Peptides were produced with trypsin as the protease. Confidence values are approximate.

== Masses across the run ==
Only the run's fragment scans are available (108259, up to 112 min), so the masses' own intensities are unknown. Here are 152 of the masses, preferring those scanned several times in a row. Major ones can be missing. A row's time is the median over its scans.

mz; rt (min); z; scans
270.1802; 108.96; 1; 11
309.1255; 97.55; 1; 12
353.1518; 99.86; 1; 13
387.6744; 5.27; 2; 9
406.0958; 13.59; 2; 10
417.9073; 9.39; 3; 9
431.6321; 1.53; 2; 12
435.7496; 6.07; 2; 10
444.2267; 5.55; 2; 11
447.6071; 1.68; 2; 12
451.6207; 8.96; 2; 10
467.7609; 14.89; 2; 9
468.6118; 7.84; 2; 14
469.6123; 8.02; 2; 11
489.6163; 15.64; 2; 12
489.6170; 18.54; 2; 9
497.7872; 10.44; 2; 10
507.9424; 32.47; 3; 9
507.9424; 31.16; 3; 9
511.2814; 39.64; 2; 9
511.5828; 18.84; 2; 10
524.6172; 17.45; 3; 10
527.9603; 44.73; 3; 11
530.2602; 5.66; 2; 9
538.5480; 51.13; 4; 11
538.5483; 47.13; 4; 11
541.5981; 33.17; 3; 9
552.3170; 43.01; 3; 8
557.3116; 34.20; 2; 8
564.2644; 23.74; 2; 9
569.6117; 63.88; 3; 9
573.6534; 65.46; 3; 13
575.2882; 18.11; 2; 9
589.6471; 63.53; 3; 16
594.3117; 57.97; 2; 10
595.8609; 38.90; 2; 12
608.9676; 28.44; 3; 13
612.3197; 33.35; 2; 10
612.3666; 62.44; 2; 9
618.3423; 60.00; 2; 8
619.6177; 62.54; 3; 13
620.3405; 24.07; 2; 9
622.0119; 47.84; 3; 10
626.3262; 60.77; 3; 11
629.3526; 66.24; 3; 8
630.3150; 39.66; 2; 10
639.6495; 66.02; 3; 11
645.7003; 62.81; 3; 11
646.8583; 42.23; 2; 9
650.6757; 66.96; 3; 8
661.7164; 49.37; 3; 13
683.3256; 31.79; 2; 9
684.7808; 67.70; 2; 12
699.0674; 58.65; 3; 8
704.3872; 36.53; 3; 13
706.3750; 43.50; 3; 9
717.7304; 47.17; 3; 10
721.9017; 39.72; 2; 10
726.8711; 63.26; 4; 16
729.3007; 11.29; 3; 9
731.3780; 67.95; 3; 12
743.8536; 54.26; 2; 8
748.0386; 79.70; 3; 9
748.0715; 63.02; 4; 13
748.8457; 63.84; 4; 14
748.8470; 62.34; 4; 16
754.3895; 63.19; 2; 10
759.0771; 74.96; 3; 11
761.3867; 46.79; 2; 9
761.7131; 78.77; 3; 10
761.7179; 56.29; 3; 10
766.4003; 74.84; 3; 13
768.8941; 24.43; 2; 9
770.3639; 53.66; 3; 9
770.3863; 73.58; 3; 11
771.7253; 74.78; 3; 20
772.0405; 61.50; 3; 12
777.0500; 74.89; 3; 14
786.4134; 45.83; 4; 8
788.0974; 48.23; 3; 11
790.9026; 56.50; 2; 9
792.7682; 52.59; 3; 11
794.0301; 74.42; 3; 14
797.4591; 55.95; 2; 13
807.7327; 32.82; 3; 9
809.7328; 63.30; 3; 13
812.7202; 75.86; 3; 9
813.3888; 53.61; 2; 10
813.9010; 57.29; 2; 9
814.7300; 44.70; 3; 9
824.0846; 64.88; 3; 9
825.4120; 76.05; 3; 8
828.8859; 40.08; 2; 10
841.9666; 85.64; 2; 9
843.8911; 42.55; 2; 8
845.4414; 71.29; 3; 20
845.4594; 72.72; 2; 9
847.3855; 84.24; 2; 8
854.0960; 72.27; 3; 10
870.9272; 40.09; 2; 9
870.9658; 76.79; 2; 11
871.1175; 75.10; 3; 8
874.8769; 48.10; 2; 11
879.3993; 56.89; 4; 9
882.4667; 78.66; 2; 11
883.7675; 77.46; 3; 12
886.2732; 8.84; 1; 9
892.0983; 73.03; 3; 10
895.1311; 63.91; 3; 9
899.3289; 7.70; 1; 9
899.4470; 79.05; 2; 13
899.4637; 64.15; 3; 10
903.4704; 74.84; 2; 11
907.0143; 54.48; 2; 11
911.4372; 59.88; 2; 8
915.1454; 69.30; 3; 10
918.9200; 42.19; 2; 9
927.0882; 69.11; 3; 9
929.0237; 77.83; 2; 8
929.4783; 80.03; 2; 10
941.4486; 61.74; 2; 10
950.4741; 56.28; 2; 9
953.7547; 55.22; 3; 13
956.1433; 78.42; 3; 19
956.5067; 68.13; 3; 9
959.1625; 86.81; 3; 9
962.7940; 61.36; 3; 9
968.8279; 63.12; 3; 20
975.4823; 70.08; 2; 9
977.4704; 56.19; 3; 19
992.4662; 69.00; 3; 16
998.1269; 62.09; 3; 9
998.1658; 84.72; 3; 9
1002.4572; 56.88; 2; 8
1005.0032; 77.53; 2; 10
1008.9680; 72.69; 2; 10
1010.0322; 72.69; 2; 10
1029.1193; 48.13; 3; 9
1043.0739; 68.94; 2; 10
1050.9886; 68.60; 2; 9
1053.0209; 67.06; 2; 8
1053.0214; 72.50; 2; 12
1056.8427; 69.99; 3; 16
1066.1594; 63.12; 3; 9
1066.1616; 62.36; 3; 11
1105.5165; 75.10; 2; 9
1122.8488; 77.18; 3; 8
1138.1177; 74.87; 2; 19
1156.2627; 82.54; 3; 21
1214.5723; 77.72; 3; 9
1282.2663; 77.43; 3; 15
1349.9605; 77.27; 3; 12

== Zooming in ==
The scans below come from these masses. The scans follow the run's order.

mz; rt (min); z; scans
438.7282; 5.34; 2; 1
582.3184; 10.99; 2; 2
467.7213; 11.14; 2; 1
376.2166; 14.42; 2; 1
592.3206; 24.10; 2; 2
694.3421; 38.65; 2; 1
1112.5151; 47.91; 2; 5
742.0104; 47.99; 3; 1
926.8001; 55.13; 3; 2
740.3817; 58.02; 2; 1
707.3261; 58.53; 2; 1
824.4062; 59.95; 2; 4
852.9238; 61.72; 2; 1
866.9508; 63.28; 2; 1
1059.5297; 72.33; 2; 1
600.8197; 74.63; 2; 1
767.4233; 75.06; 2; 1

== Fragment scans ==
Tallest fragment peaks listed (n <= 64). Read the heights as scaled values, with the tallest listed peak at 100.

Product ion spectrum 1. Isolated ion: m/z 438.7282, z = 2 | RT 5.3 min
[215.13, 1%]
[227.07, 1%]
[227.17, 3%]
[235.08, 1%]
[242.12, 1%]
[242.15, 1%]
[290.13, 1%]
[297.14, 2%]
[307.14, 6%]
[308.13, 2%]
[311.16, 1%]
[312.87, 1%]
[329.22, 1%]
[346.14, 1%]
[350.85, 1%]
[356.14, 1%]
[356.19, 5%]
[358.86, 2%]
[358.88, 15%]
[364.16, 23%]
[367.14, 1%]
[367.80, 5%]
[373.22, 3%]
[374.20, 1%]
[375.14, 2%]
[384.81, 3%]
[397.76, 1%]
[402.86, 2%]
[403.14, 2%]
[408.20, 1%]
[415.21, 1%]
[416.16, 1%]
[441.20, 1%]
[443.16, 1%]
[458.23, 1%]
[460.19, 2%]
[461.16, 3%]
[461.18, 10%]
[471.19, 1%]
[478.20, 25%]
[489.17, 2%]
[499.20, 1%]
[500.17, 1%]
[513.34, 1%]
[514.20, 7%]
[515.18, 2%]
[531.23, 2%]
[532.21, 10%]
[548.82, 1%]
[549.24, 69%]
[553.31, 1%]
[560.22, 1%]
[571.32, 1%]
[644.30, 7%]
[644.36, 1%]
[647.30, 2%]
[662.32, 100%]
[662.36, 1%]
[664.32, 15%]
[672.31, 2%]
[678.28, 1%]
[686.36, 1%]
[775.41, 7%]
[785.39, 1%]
Candidate peptides:
1. TLIANGC[Carbamidomethyl]K (0.99)
Interpreted peaks:
y6: 662.32
y5: 549.24
y4: 478.20
y3: 364.16
y5-NH3: 532.21
y4-NH3: 461.18
y7: 775.41
y2: 307.14
internal-IANG: 356.19
internal-LI: 227.17
internal-ANGC[Carbamidomethyl]: 403.14
y4-H2O: 460.19
b2: 215.13

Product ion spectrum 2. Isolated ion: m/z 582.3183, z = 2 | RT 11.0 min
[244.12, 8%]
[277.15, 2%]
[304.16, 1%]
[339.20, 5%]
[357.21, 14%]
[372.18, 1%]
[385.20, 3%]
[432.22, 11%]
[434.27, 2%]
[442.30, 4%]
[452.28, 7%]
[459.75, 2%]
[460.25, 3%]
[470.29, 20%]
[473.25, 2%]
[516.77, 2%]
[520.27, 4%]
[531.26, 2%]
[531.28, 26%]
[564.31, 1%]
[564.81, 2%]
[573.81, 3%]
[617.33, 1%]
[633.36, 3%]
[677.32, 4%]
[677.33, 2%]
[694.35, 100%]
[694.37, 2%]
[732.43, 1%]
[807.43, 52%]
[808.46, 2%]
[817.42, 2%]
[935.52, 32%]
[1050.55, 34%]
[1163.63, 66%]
Candidate peptides:
1. IDKIYVQER (0.99)
Interpreted peaks:
y5: 694.35
precursor: 1163.63
y6: 807.43
y8: 1050.55
y7: 935.52
y4: 531.28
b4: 470.29
b3: 357.21
y3: 432.22
internal-DK: 244.12
b4-H2O: 452.28
b3-H2O: 339.20
internal-DKIY: 520.27
y5-NH3: 677.32
a4: 442.30
precursor-NH3²⁺: 573.81
b5: 633.36
y8-H2O²⁺: 516.77
y7-NH3²⁺: 459.75
y2: 304.16
b6: 732.43

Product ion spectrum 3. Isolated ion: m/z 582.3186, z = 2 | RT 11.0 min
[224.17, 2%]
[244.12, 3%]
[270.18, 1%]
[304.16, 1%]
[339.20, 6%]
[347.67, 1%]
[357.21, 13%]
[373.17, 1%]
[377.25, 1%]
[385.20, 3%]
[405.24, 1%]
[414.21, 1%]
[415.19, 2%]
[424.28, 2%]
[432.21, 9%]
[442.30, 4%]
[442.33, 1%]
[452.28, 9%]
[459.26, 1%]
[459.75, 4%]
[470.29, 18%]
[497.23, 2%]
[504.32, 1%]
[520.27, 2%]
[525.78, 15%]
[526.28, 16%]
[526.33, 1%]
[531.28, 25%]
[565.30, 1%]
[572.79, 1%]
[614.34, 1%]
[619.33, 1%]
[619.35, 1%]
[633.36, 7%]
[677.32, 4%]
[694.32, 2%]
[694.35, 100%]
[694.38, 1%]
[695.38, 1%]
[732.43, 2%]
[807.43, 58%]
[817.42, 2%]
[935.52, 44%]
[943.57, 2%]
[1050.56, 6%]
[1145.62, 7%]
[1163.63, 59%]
Same precursor as scan 2 and at about the same time. Recurring here: that scan's b6, y2, y3, y4, y5, y6, y7 and y8.
Candidate peptides:
1. IDKIYVQER (0.99)
Interpreted peaks:
y5: 694.35
precursor: 1163.63
y6: 807.43
y7: 935.52
y4: 531.28
b4: 470.29
y8²⁺ M+1: 526.28
y8²⁺: 525.78
b3: 357.21
y3: 432.21
b4-H2O: 452.28
b5: 633.36
y8: 1050.56
b3-H2O: 339.20
y7-NH3²⁺: 459.75
y5-NH3: 677.32
a4: 442.30
y3-NH3: 415.19
b6: 732.43
internal-DKIY: 520.27
internal-KIYV: 504.32
y3-H2O: 414.21
y7-H2O²⁺: 459.26
y5²⁺: 347.67
y2: 304.16

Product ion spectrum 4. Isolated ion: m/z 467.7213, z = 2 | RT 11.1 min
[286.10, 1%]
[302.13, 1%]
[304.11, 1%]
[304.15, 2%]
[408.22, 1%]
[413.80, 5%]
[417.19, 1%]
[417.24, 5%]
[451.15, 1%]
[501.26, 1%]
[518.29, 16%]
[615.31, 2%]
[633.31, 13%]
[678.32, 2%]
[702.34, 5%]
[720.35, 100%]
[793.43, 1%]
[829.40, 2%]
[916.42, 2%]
Candidate peptides:
1. DVSDTIER (0.95)
Interpreted peaks:
y6: 720.35
y4: 518.29
y5: 633.31
y6-H2O: 702.34
y3: 417.24
y5-H2O: 615.31
y2: 304.15
internal-SDT: 304.11
b3: 302.13
internal-SDT-H2O: 286.10
internal-SDTI: 417.19
y4-NH3: 501.26

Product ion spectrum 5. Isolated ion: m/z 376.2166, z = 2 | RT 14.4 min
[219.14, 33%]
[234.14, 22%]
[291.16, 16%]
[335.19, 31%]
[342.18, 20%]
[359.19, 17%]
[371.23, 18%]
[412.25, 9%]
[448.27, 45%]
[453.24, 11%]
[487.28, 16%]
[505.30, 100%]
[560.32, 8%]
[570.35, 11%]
Candidate peptides:
1. FVGLTSK (0.70)
Interpreted peaks:
y5: 505.30
y4: 448.27
y3: 335.19
y5-H2O: 487.28

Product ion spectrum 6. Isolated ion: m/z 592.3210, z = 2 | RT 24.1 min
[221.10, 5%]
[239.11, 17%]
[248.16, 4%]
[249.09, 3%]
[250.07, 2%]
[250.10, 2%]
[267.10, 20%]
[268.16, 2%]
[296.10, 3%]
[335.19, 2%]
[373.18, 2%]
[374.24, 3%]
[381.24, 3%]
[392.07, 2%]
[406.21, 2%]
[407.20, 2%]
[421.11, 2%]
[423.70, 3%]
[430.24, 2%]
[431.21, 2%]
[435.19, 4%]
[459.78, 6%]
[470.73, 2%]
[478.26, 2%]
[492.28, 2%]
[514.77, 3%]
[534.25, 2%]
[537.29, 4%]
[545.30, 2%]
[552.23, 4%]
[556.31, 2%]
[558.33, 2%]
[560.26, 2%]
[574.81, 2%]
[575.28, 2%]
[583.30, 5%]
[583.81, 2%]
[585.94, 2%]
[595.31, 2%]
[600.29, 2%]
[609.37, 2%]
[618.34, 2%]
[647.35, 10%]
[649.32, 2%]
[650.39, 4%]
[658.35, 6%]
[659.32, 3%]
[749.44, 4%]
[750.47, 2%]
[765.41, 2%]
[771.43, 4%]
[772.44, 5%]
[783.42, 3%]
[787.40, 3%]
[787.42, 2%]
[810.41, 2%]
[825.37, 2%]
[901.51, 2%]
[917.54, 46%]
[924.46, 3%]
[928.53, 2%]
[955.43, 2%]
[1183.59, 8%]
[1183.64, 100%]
Candidate peptides:
1. HEPAVLYNLK (0.99)
Interpreted peaks:
precursor: 1183.64
y8: 917.54
b2: 267.10
a2: 239.11
b6: 647.35
internal-PAVLYN: 658.35
y4: 537.29
y5: 650.39
b4: 435.19
y6: 749.44
y3: 374.24
b8: 924.46
precursor-NH3²⁺: 583.81
b5: 534.25
b7: 810.41
internal-PAV: 268.16
a4: 407.20

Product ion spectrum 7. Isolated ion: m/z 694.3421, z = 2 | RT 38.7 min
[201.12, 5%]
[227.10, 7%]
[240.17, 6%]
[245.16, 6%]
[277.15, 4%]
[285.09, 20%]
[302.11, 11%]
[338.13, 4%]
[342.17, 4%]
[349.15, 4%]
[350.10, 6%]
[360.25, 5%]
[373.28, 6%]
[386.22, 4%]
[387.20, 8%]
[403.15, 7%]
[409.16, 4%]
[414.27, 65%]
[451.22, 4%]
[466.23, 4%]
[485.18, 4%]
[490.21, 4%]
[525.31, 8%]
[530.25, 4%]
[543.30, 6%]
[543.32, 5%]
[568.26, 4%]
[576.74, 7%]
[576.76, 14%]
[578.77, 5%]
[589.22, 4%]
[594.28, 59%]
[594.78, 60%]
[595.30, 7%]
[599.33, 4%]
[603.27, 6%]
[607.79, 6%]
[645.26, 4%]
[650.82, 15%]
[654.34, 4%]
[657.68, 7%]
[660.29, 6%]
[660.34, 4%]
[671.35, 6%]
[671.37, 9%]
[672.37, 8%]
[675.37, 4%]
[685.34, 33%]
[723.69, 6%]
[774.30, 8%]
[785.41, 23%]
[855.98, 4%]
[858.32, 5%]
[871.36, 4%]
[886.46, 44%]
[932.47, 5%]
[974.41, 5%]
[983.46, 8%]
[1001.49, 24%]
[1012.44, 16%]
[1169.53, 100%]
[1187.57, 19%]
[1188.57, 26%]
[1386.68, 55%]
Candidate peptides:
1. SIWDTNQEPGIK (0.99)
Interpreted peaks:
y4: 414.27
y10²⁺ M+1: 594.78
y10²⁺: 594.28
y8: 886.46
precursor-H2O²⁺: 685.34
y10 M+1: 1188.57
y9: 1001.49
y7: 785.41
y10: 1187.57
y11²⁺: 650.82
y6: 671.37
y9-H2O: 983.46
b3: 387.20
y5-H2O: 525.31
b5: 603.27
b8: 974.41
y5: 543.32
y6-NH3: 654.34

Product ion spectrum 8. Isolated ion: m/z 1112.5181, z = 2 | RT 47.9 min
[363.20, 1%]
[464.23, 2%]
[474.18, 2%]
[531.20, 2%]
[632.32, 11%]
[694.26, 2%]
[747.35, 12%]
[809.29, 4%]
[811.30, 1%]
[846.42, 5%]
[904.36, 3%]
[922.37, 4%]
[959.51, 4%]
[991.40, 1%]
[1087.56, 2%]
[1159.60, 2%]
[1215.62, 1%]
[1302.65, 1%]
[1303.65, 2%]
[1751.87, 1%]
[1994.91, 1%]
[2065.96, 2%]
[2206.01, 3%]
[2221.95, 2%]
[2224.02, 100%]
Candidate peptides:
1. SAAEDGYDISGAQIVDPATSEK (0.99)
Interpreted peaks:
precursor: 2224.02
y7: 747.35
y6: 632.32
y8: 846.42
b9: 922.37
b8: 809.29
y9: 959.51
b9-H2O: 904.36
y10: 1087.56
y20: 2065.96
y4: 464.23
b7: 694.26
b5: 474.18
b6: 531.20
y13 M+1: 1303.65
b10-H2O: 991.40
y19: 1994.91
y12: 1215.62
y13: 1302.65

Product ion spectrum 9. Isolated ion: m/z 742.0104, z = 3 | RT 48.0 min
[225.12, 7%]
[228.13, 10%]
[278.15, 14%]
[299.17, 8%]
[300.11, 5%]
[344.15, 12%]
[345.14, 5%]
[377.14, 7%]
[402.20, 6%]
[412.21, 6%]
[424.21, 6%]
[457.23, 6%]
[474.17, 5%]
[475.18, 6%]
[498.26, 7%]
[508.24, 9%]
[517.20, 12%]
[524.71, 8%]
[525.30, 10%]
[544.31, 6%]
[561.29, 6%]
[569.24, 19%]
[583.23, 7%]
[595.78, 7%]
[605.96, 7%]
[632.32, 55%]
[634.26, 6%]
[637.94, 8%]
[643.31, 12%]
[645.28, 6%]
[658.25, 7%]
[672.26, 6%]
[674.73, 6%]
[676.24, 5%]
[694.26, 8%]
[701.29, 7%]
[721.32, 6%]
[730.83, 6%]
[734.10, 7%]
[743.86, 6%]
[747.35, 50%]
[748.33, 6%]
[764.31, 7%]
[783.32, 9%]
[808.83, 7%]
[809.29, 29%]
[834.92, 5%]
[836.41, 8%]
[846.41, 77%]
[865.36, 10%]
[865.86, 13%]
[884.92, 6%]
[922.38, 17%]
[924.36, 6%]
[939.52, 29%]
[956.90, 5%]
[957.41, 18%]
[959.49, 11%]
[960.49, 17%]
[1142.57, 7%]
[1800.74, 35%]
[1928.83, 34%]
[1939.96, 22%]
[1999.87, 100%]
Same neutral mass as scan 8, in a different charge state and at about the same time. Recurring here: scan 8's b5, b7, b8, b9, y6, y7, y8 and y9.
Candidate peptides:
1. SAAEDGYDISGAQIVDPATSEK (0.90)
Interpreted peaks:
y8: 846.41
y6: 632.32
y7: 747.35
b8: 809.29
b9: 922.38
internal-SGAQ: 344.15
y13-NH3²⁺: 643.31
y9: 959.49
b7: 694.26
b7-H2O: 676.24
b5: 474.17

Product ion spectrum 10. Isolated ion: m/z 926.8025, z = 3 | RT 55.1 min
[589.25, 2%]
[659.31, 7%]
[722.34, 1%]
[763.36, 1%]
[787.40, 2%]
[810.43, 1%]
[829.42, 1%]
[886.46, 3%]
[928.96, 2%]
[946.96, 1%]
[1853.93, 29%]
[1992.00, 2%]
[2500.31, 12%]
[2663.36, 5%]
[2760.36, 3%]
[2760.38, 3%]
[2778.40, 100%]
Candidate peptides:
1. DYPNVSKENLGVGSTIFAVKPGDGSAR (0.60)
Interpreted peaks:
precursor: 2778.40
y25: 2500.31
y7: 659.31
y26: 2663.36
y9: 886.46
y8: 787.40
b19: 1992.00
b5: 589.25
b18²⁺: 946.96
b14-NH3²⁺: 722.34
b16-NH3²⁺: 829.42

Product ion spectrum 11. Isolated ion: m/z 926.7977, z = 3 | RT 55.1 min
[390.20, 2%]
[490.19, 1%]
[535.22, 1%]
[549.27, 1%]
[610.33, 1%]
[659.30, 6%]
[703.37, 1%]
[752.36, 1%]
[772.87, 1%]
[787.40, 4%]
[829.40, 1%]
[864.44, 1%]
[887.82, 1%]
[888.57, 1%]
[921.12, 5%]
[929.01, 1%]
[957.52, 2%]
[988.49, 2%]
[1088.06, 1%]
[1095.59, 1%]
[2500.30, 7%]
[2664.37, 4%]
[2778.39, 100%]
Candidate peptides:
1. DYPNVSKENLGVGSTIFAVKPGDGSAR (0.90)
Interpreted peaks:
precursor: 2778.39
y25: 2500.30
y7: 659.30
precursor-NH3³⁺: 921.12
y8: 787.40
y4: 390.20
y10: 957.52
b16-NH3²⁺: 829.40
b4: 490.19
b15-NH3²⁺: 772.87
y22²⁺: 1095.59
y14²⁺: 703.37

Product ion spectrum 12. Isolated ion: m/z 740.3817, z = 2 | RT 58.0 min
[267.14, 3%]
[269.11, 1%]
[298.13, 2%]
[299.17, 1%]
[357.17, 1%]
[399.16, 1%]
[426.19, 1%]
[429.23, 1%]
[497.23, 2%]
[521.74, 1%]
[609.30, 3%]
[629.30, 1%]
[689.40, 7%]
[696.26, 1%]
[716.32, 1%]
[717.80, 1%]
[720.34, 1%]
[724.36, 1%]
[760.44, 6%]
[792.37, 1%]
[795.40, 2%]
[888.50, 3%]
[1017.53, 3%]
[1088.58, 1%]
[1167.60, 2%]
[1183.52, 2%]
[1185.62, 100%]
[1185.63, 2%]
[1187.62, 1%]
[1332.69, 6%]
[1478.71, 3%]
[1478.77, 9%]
Candidate peptides: unknown

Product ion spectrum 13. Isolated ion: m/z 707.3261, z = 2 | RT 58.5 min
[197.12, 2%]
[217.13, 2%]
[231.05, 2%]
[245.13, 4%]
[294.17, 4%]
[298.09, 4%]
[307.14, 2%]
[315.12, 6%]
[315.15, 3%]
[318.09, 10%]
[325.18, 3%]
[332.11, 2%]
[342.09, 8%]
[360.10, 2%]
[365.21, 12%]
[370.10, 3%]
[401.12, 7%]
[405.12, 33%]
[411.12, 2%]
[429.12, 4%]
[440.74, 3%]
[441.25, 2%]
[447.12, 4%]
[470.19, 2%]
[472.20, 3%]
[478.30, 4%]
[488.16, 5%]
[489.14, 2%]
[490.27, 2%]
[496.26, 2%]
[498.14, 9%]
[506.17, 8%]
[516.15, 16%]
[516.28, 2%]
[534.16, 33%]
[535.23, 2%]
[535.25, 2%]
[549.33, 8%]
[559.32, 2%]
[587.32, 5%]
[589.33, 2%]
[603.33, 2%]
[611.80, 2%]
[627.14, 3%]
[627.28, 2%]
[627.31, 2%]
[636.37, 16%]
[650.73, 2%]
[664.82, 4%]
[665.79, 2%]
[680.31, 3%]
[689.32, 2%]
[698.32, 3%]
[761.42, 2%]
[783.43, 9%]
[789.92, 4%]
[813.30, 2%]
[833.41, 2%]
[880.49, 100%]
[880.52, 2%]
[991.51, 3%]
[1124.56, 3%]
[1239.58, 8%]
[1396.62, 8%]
Candidate peptides:
1. SSDDEPFSALAFK (0.99)
Interpreted peaks:
y8: 880.49
b4: 405.12
b5: 534.16
y6: 636.37
b5-H2O: 516.15
y3: 365.21
internal-SDD: 318.09
y7: 783.43
y5: 549.33
a5: 506.17
y11: 1239.58
internal-PFSALA: 587.32
internal-PF: 245.13
y2: 294.17
y4: 478.30
precursor-H2O²⁺: 698.32
y10: 1124.56
y8²⁺: 440.74
y9-H2O: 991.51
internal-PFSAL: 516.28
y9-H2O²⁺: 496.26

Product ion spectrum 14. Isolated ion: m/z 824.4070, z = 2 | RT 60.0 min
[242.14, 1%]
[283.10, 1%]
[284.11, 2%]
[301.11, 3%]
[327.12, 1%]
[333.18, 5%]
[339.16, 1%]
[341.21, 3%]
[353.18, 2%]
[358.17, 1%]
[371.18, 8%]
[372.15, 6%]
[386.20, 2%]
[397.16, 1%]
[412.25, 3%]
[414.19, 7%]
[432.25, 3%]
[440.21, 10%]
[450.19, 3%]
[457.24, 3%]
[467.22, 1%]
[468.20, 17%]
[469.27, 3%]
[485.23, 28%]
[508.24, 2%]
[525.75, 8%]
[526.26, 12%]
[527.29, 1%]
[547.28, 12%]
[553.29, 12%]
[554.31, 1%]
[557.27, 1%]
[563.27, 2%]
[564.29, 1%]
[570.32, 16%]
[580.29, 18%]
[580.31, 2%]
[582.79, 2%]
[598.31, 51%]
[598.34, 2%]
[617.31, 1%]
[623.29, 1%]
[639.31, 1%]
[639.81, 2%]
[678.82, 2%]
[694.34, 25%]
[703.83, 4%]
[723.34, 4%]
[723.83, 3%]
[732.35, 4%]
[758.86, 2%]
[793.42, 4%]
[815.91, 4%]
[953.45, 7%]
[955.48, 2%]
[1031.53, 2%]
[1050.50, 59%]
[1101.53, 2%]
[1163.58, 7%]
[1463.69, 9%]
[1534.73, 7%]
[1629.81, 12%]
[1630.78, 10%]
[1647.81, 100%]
Candidate peptides:
1. IAGENLPC[Carbamidomethyl]VFDVSAR (0.99)
Interpreted peaks:
precursor: 1647.81
y9: 1050.50
b6: 598.31
b5: 485.23
y6: 694.34
b5-NH3: 468.20
a6: 570.32
y5: 547.28
y13: 1463.69
y9²⁺: 525.75
b4: 371.18
y14: 1534.73
y8: 953.45
y10: 1163.58
internal-GENL: 414.19
internal-AGEN: 372.15
y3: 333.18
y12²⁺: 703.83
y7: 793.42
y13-H2O²⁺: 723.34
y13²⁺: 732.35
y4: 432.25
y13-NH3²⁺: 723.83
internal-GEN: 301.11
y14-H2O²⁺: 758.86
b4-H2O: 353.18
b10: 1101.53
b6-H2O: 580.31
y11²⁺: 639.31
b5-H2O: 467.22
b3: 242.14

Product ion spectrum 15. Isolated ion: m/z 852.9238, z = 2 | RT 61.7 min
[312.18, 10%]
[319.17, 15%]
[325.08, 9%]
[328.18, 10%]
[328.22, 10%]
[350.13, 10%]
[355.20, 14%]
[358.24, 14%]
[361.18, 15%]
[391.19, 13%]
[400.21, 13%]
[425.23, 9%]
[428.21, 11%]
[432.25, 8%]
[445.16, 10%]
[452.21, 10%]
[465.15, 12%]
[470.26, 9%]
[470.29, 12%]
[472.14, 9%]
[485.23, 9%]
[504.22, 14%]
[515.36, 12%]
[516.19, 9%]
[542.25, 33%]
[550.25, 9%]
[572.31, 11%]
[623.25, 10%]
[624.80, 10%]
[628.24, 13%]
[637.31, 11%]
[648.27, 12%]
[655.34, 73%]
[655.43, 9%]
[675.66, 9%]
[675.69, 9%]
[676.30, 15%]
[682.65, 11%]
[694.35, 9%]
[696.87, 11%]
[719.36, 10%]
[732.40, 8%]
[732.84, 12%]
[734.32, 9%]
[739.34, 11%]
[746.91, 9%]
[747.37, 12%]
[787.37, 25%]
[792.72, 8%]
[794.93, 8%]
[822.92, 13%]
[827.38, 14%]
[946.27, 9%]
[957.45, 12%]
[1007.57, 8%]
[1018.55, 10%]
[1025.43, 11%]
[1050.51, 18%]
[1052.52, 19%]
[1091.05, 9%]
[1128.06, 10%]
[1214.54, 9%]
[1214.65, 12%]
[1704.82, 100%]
Candidate peptides:
1. [Carbamidomethyl]-IAGENLPC[Carbamidomethyl]VFDVSAR (0.35)
Interpreted peaks:
b6: 655.34
b5: 542.25
y9: 1050.51
b4: 428.21
y6: 694.35
y4: 432.25

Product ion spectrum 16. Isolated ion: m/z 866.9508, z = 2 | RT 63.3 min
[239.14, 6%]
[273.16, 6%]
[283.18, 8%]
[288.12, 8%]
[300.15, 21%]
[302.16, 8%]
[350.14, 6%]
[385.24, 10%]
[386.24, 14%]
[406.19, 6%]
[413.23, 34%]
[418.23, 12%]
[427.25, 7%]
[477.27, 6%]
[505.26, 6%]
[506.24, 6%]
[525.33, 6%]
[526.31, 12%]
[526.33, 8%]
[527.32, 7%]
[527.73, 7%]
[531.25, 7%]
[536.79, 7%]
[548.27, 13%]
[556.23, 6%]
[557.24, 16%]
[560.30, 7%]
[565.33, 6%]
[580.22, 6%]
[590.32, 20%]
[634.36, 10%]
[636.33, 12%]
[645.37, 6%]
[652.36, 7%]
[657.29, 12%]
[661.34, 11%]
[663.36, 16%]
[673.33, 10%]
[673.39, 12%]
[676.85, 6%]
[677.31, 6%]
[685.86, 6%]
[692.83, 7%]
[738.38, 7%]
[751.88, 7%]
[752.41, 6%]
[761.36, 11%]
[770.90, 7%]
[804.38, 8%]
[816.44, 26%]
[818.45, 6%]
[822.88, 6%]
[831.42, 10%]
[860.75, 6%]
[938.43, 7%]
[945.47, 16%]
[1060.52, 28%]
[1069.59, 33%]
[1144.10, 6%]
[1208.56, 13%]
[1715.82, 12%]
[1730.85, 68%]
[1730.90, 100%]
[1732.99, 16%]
Candidate peptides:
1. AEVIIFDEPSAALTEK (0.90)
Interpreted peaks:
b4: 413.23
y10: 1060.52
y8: 816.44
b3: 300.15
y9: 945.47
b6: 673.39
a4: 385.24
y15²⁺: 831.42
b5: 526.33

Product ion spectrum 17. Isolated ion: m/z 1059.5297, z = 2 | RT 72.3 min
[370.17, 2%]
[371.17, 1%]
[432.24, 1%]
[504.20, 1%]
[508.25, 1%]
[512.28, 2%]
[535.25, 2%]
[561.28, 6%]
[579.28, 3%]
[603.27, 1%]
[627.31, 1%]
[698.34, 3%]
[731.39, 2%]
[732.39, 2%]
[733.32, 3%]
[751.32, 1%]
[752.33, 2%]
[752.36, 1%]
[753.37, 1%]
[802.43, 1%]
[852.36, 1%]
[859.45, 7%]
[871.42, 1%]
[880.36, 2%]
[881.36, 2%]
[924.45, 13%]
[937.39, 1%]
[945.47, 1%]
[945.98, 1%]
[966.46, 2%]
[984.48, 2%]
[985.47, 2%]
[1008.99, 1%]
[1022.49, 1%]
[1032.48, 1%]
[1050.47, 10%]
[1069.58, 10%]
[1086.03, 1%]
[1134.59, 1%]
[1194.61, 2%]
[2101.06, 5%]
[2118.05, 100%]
Candidate peptides:
1. NNLGIDAATNPIPTFQEFR (0.90)
Interpreted peaks:
precursor: 2118.05
y7: 924.45
y4-H2O: 561.28
b7: 698.34
y4: 579.28
b12: 1194.61
b10: 984.48
b10-H2O: 966.46
b5: 512.28
y9: 1134.59
b8-NH3: 752.36
b6: 627.31

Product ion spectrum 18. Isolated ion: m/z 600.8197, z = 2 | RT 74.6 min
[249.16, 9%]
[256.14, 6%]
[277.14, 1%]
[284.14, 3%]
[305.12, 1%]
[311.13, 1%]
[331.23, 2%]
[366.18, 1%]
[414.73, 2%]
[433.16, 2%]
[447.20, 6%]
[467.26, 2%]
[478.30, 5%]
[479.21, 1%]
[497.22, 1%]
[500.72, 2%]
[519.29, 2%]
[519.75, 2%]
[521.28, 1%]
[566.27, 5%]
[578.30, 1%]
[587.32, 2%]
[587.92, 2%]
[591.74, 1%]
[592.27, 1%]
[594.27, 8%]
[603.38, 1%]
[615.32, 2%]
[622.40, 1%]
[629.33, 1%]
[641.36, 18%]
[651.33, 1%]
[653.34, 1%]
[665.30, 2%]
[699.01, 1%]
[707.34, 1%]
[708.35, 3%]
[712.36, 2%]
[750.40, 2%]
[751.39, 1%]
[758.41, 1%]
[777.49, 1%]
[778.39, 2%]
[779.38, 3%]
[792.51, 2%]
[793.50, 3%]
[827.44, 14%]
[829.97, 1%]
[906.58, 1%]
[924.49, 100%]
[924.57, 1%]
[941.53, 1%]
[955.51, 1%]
Candidate peptides:
1. YLPWYFLAK (0.90)
Interpreted peaks:
y7: 924.49
y5: 641.36
y6: 827.44
a2: 249.16
internal-PWYF: 594.27
internal-PWY: 447.20
y4: 478.30
internal-PW: 284.14
y8²⁺: 519.29
y3: 331.23
internal-PWYFL: 707.34

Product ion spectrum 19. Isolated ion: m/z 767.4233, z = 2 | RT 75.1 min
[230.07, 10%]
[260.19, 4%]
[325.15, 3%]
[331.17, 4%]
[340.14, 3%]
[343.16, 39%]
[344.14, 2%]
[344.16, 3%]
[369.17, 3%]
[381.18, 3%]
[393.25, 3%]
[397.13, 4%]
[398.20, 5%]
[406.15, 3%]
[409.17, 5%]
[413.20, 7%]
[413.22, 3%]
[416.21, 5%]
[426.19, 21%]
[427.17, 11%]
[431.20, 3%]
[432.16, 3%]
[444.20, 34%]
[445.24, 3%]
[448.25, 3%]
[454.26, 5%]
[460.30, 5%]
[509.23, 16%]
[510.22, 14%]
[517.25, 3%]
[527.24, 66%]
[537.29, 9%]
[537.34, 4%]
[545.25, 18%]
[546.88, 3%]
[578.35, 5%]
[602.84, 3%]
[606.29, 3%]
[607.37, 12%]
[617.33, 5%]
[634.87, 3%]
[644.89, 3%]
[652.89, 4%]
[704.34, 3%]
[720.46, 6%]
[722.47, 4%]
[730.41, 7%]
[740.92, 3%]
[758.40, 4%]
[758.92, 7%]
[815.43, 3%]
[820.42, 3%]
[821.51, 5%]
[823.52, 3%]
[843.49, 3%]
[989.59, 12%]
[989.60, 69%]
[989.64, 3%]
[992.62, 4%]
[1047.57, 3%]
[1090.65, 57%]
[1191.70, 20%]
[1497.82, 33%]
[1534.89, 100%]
Candidate peptides:
1. NDLTTPATLAYLLK (0.99)
Interpreted peaks:
y9: 989.60
b5-H2O: 527.24
y10: 1090.65
b3: 343.16
b4: 444.20
b4-H2O: 426.19
y11: 1191.70
b5: 545.25
y5: 607.37
b4-NH3: 427.17
precursor-NH3²⁺: 758.92
y6: 720.46
y7: 821.51
internal-PATLAY: 617.33
a4: 416.21
internal-PATLA: 454.26
precursor-H2O²⁺: 758.40
y12²⁺: 652.89
y2: 260.19
b3-H2O: 325.15

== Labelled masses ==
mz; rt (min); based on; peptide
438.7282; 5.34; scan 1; TLIANGC[Carbamidomethyl]K
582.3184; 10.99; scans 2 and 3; IDKIYVQER
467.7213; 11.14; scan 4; DVSDTIER
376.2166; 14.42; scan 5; FVGLTSK (uncertain)
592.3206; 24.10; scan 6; HEPAVLYNLK
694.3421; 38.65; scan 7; SIWDTNQEPGIK
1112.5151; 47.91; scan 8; SAAEDGYDISGAQIVDPATSEK
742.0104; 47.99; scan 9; SAAEDGYDISGAQIVDPATSEK
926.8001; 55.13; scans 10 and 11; DYPNVSKENLGVGSTIFAVKPGDGSAR
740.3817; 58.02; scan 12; unknown
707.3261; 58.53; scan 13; SSDDEPFSALAFK
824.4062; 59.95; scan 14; IAGENLPC[Carbamidomethyl]VFDVSAR
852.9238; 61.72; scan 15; [Carbamidomethyl]-IAGENLPC[Carbamidomethyl]VFDVSAR (only a guess)
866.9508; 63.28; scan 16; AEVIIFDEPSAALTEK
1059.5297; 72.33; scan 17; NNLGIDAATNPIPTFQEFR
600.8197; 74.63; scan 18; YLPWYFLAK
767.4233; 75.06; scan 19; NDLTTPATLAYLLK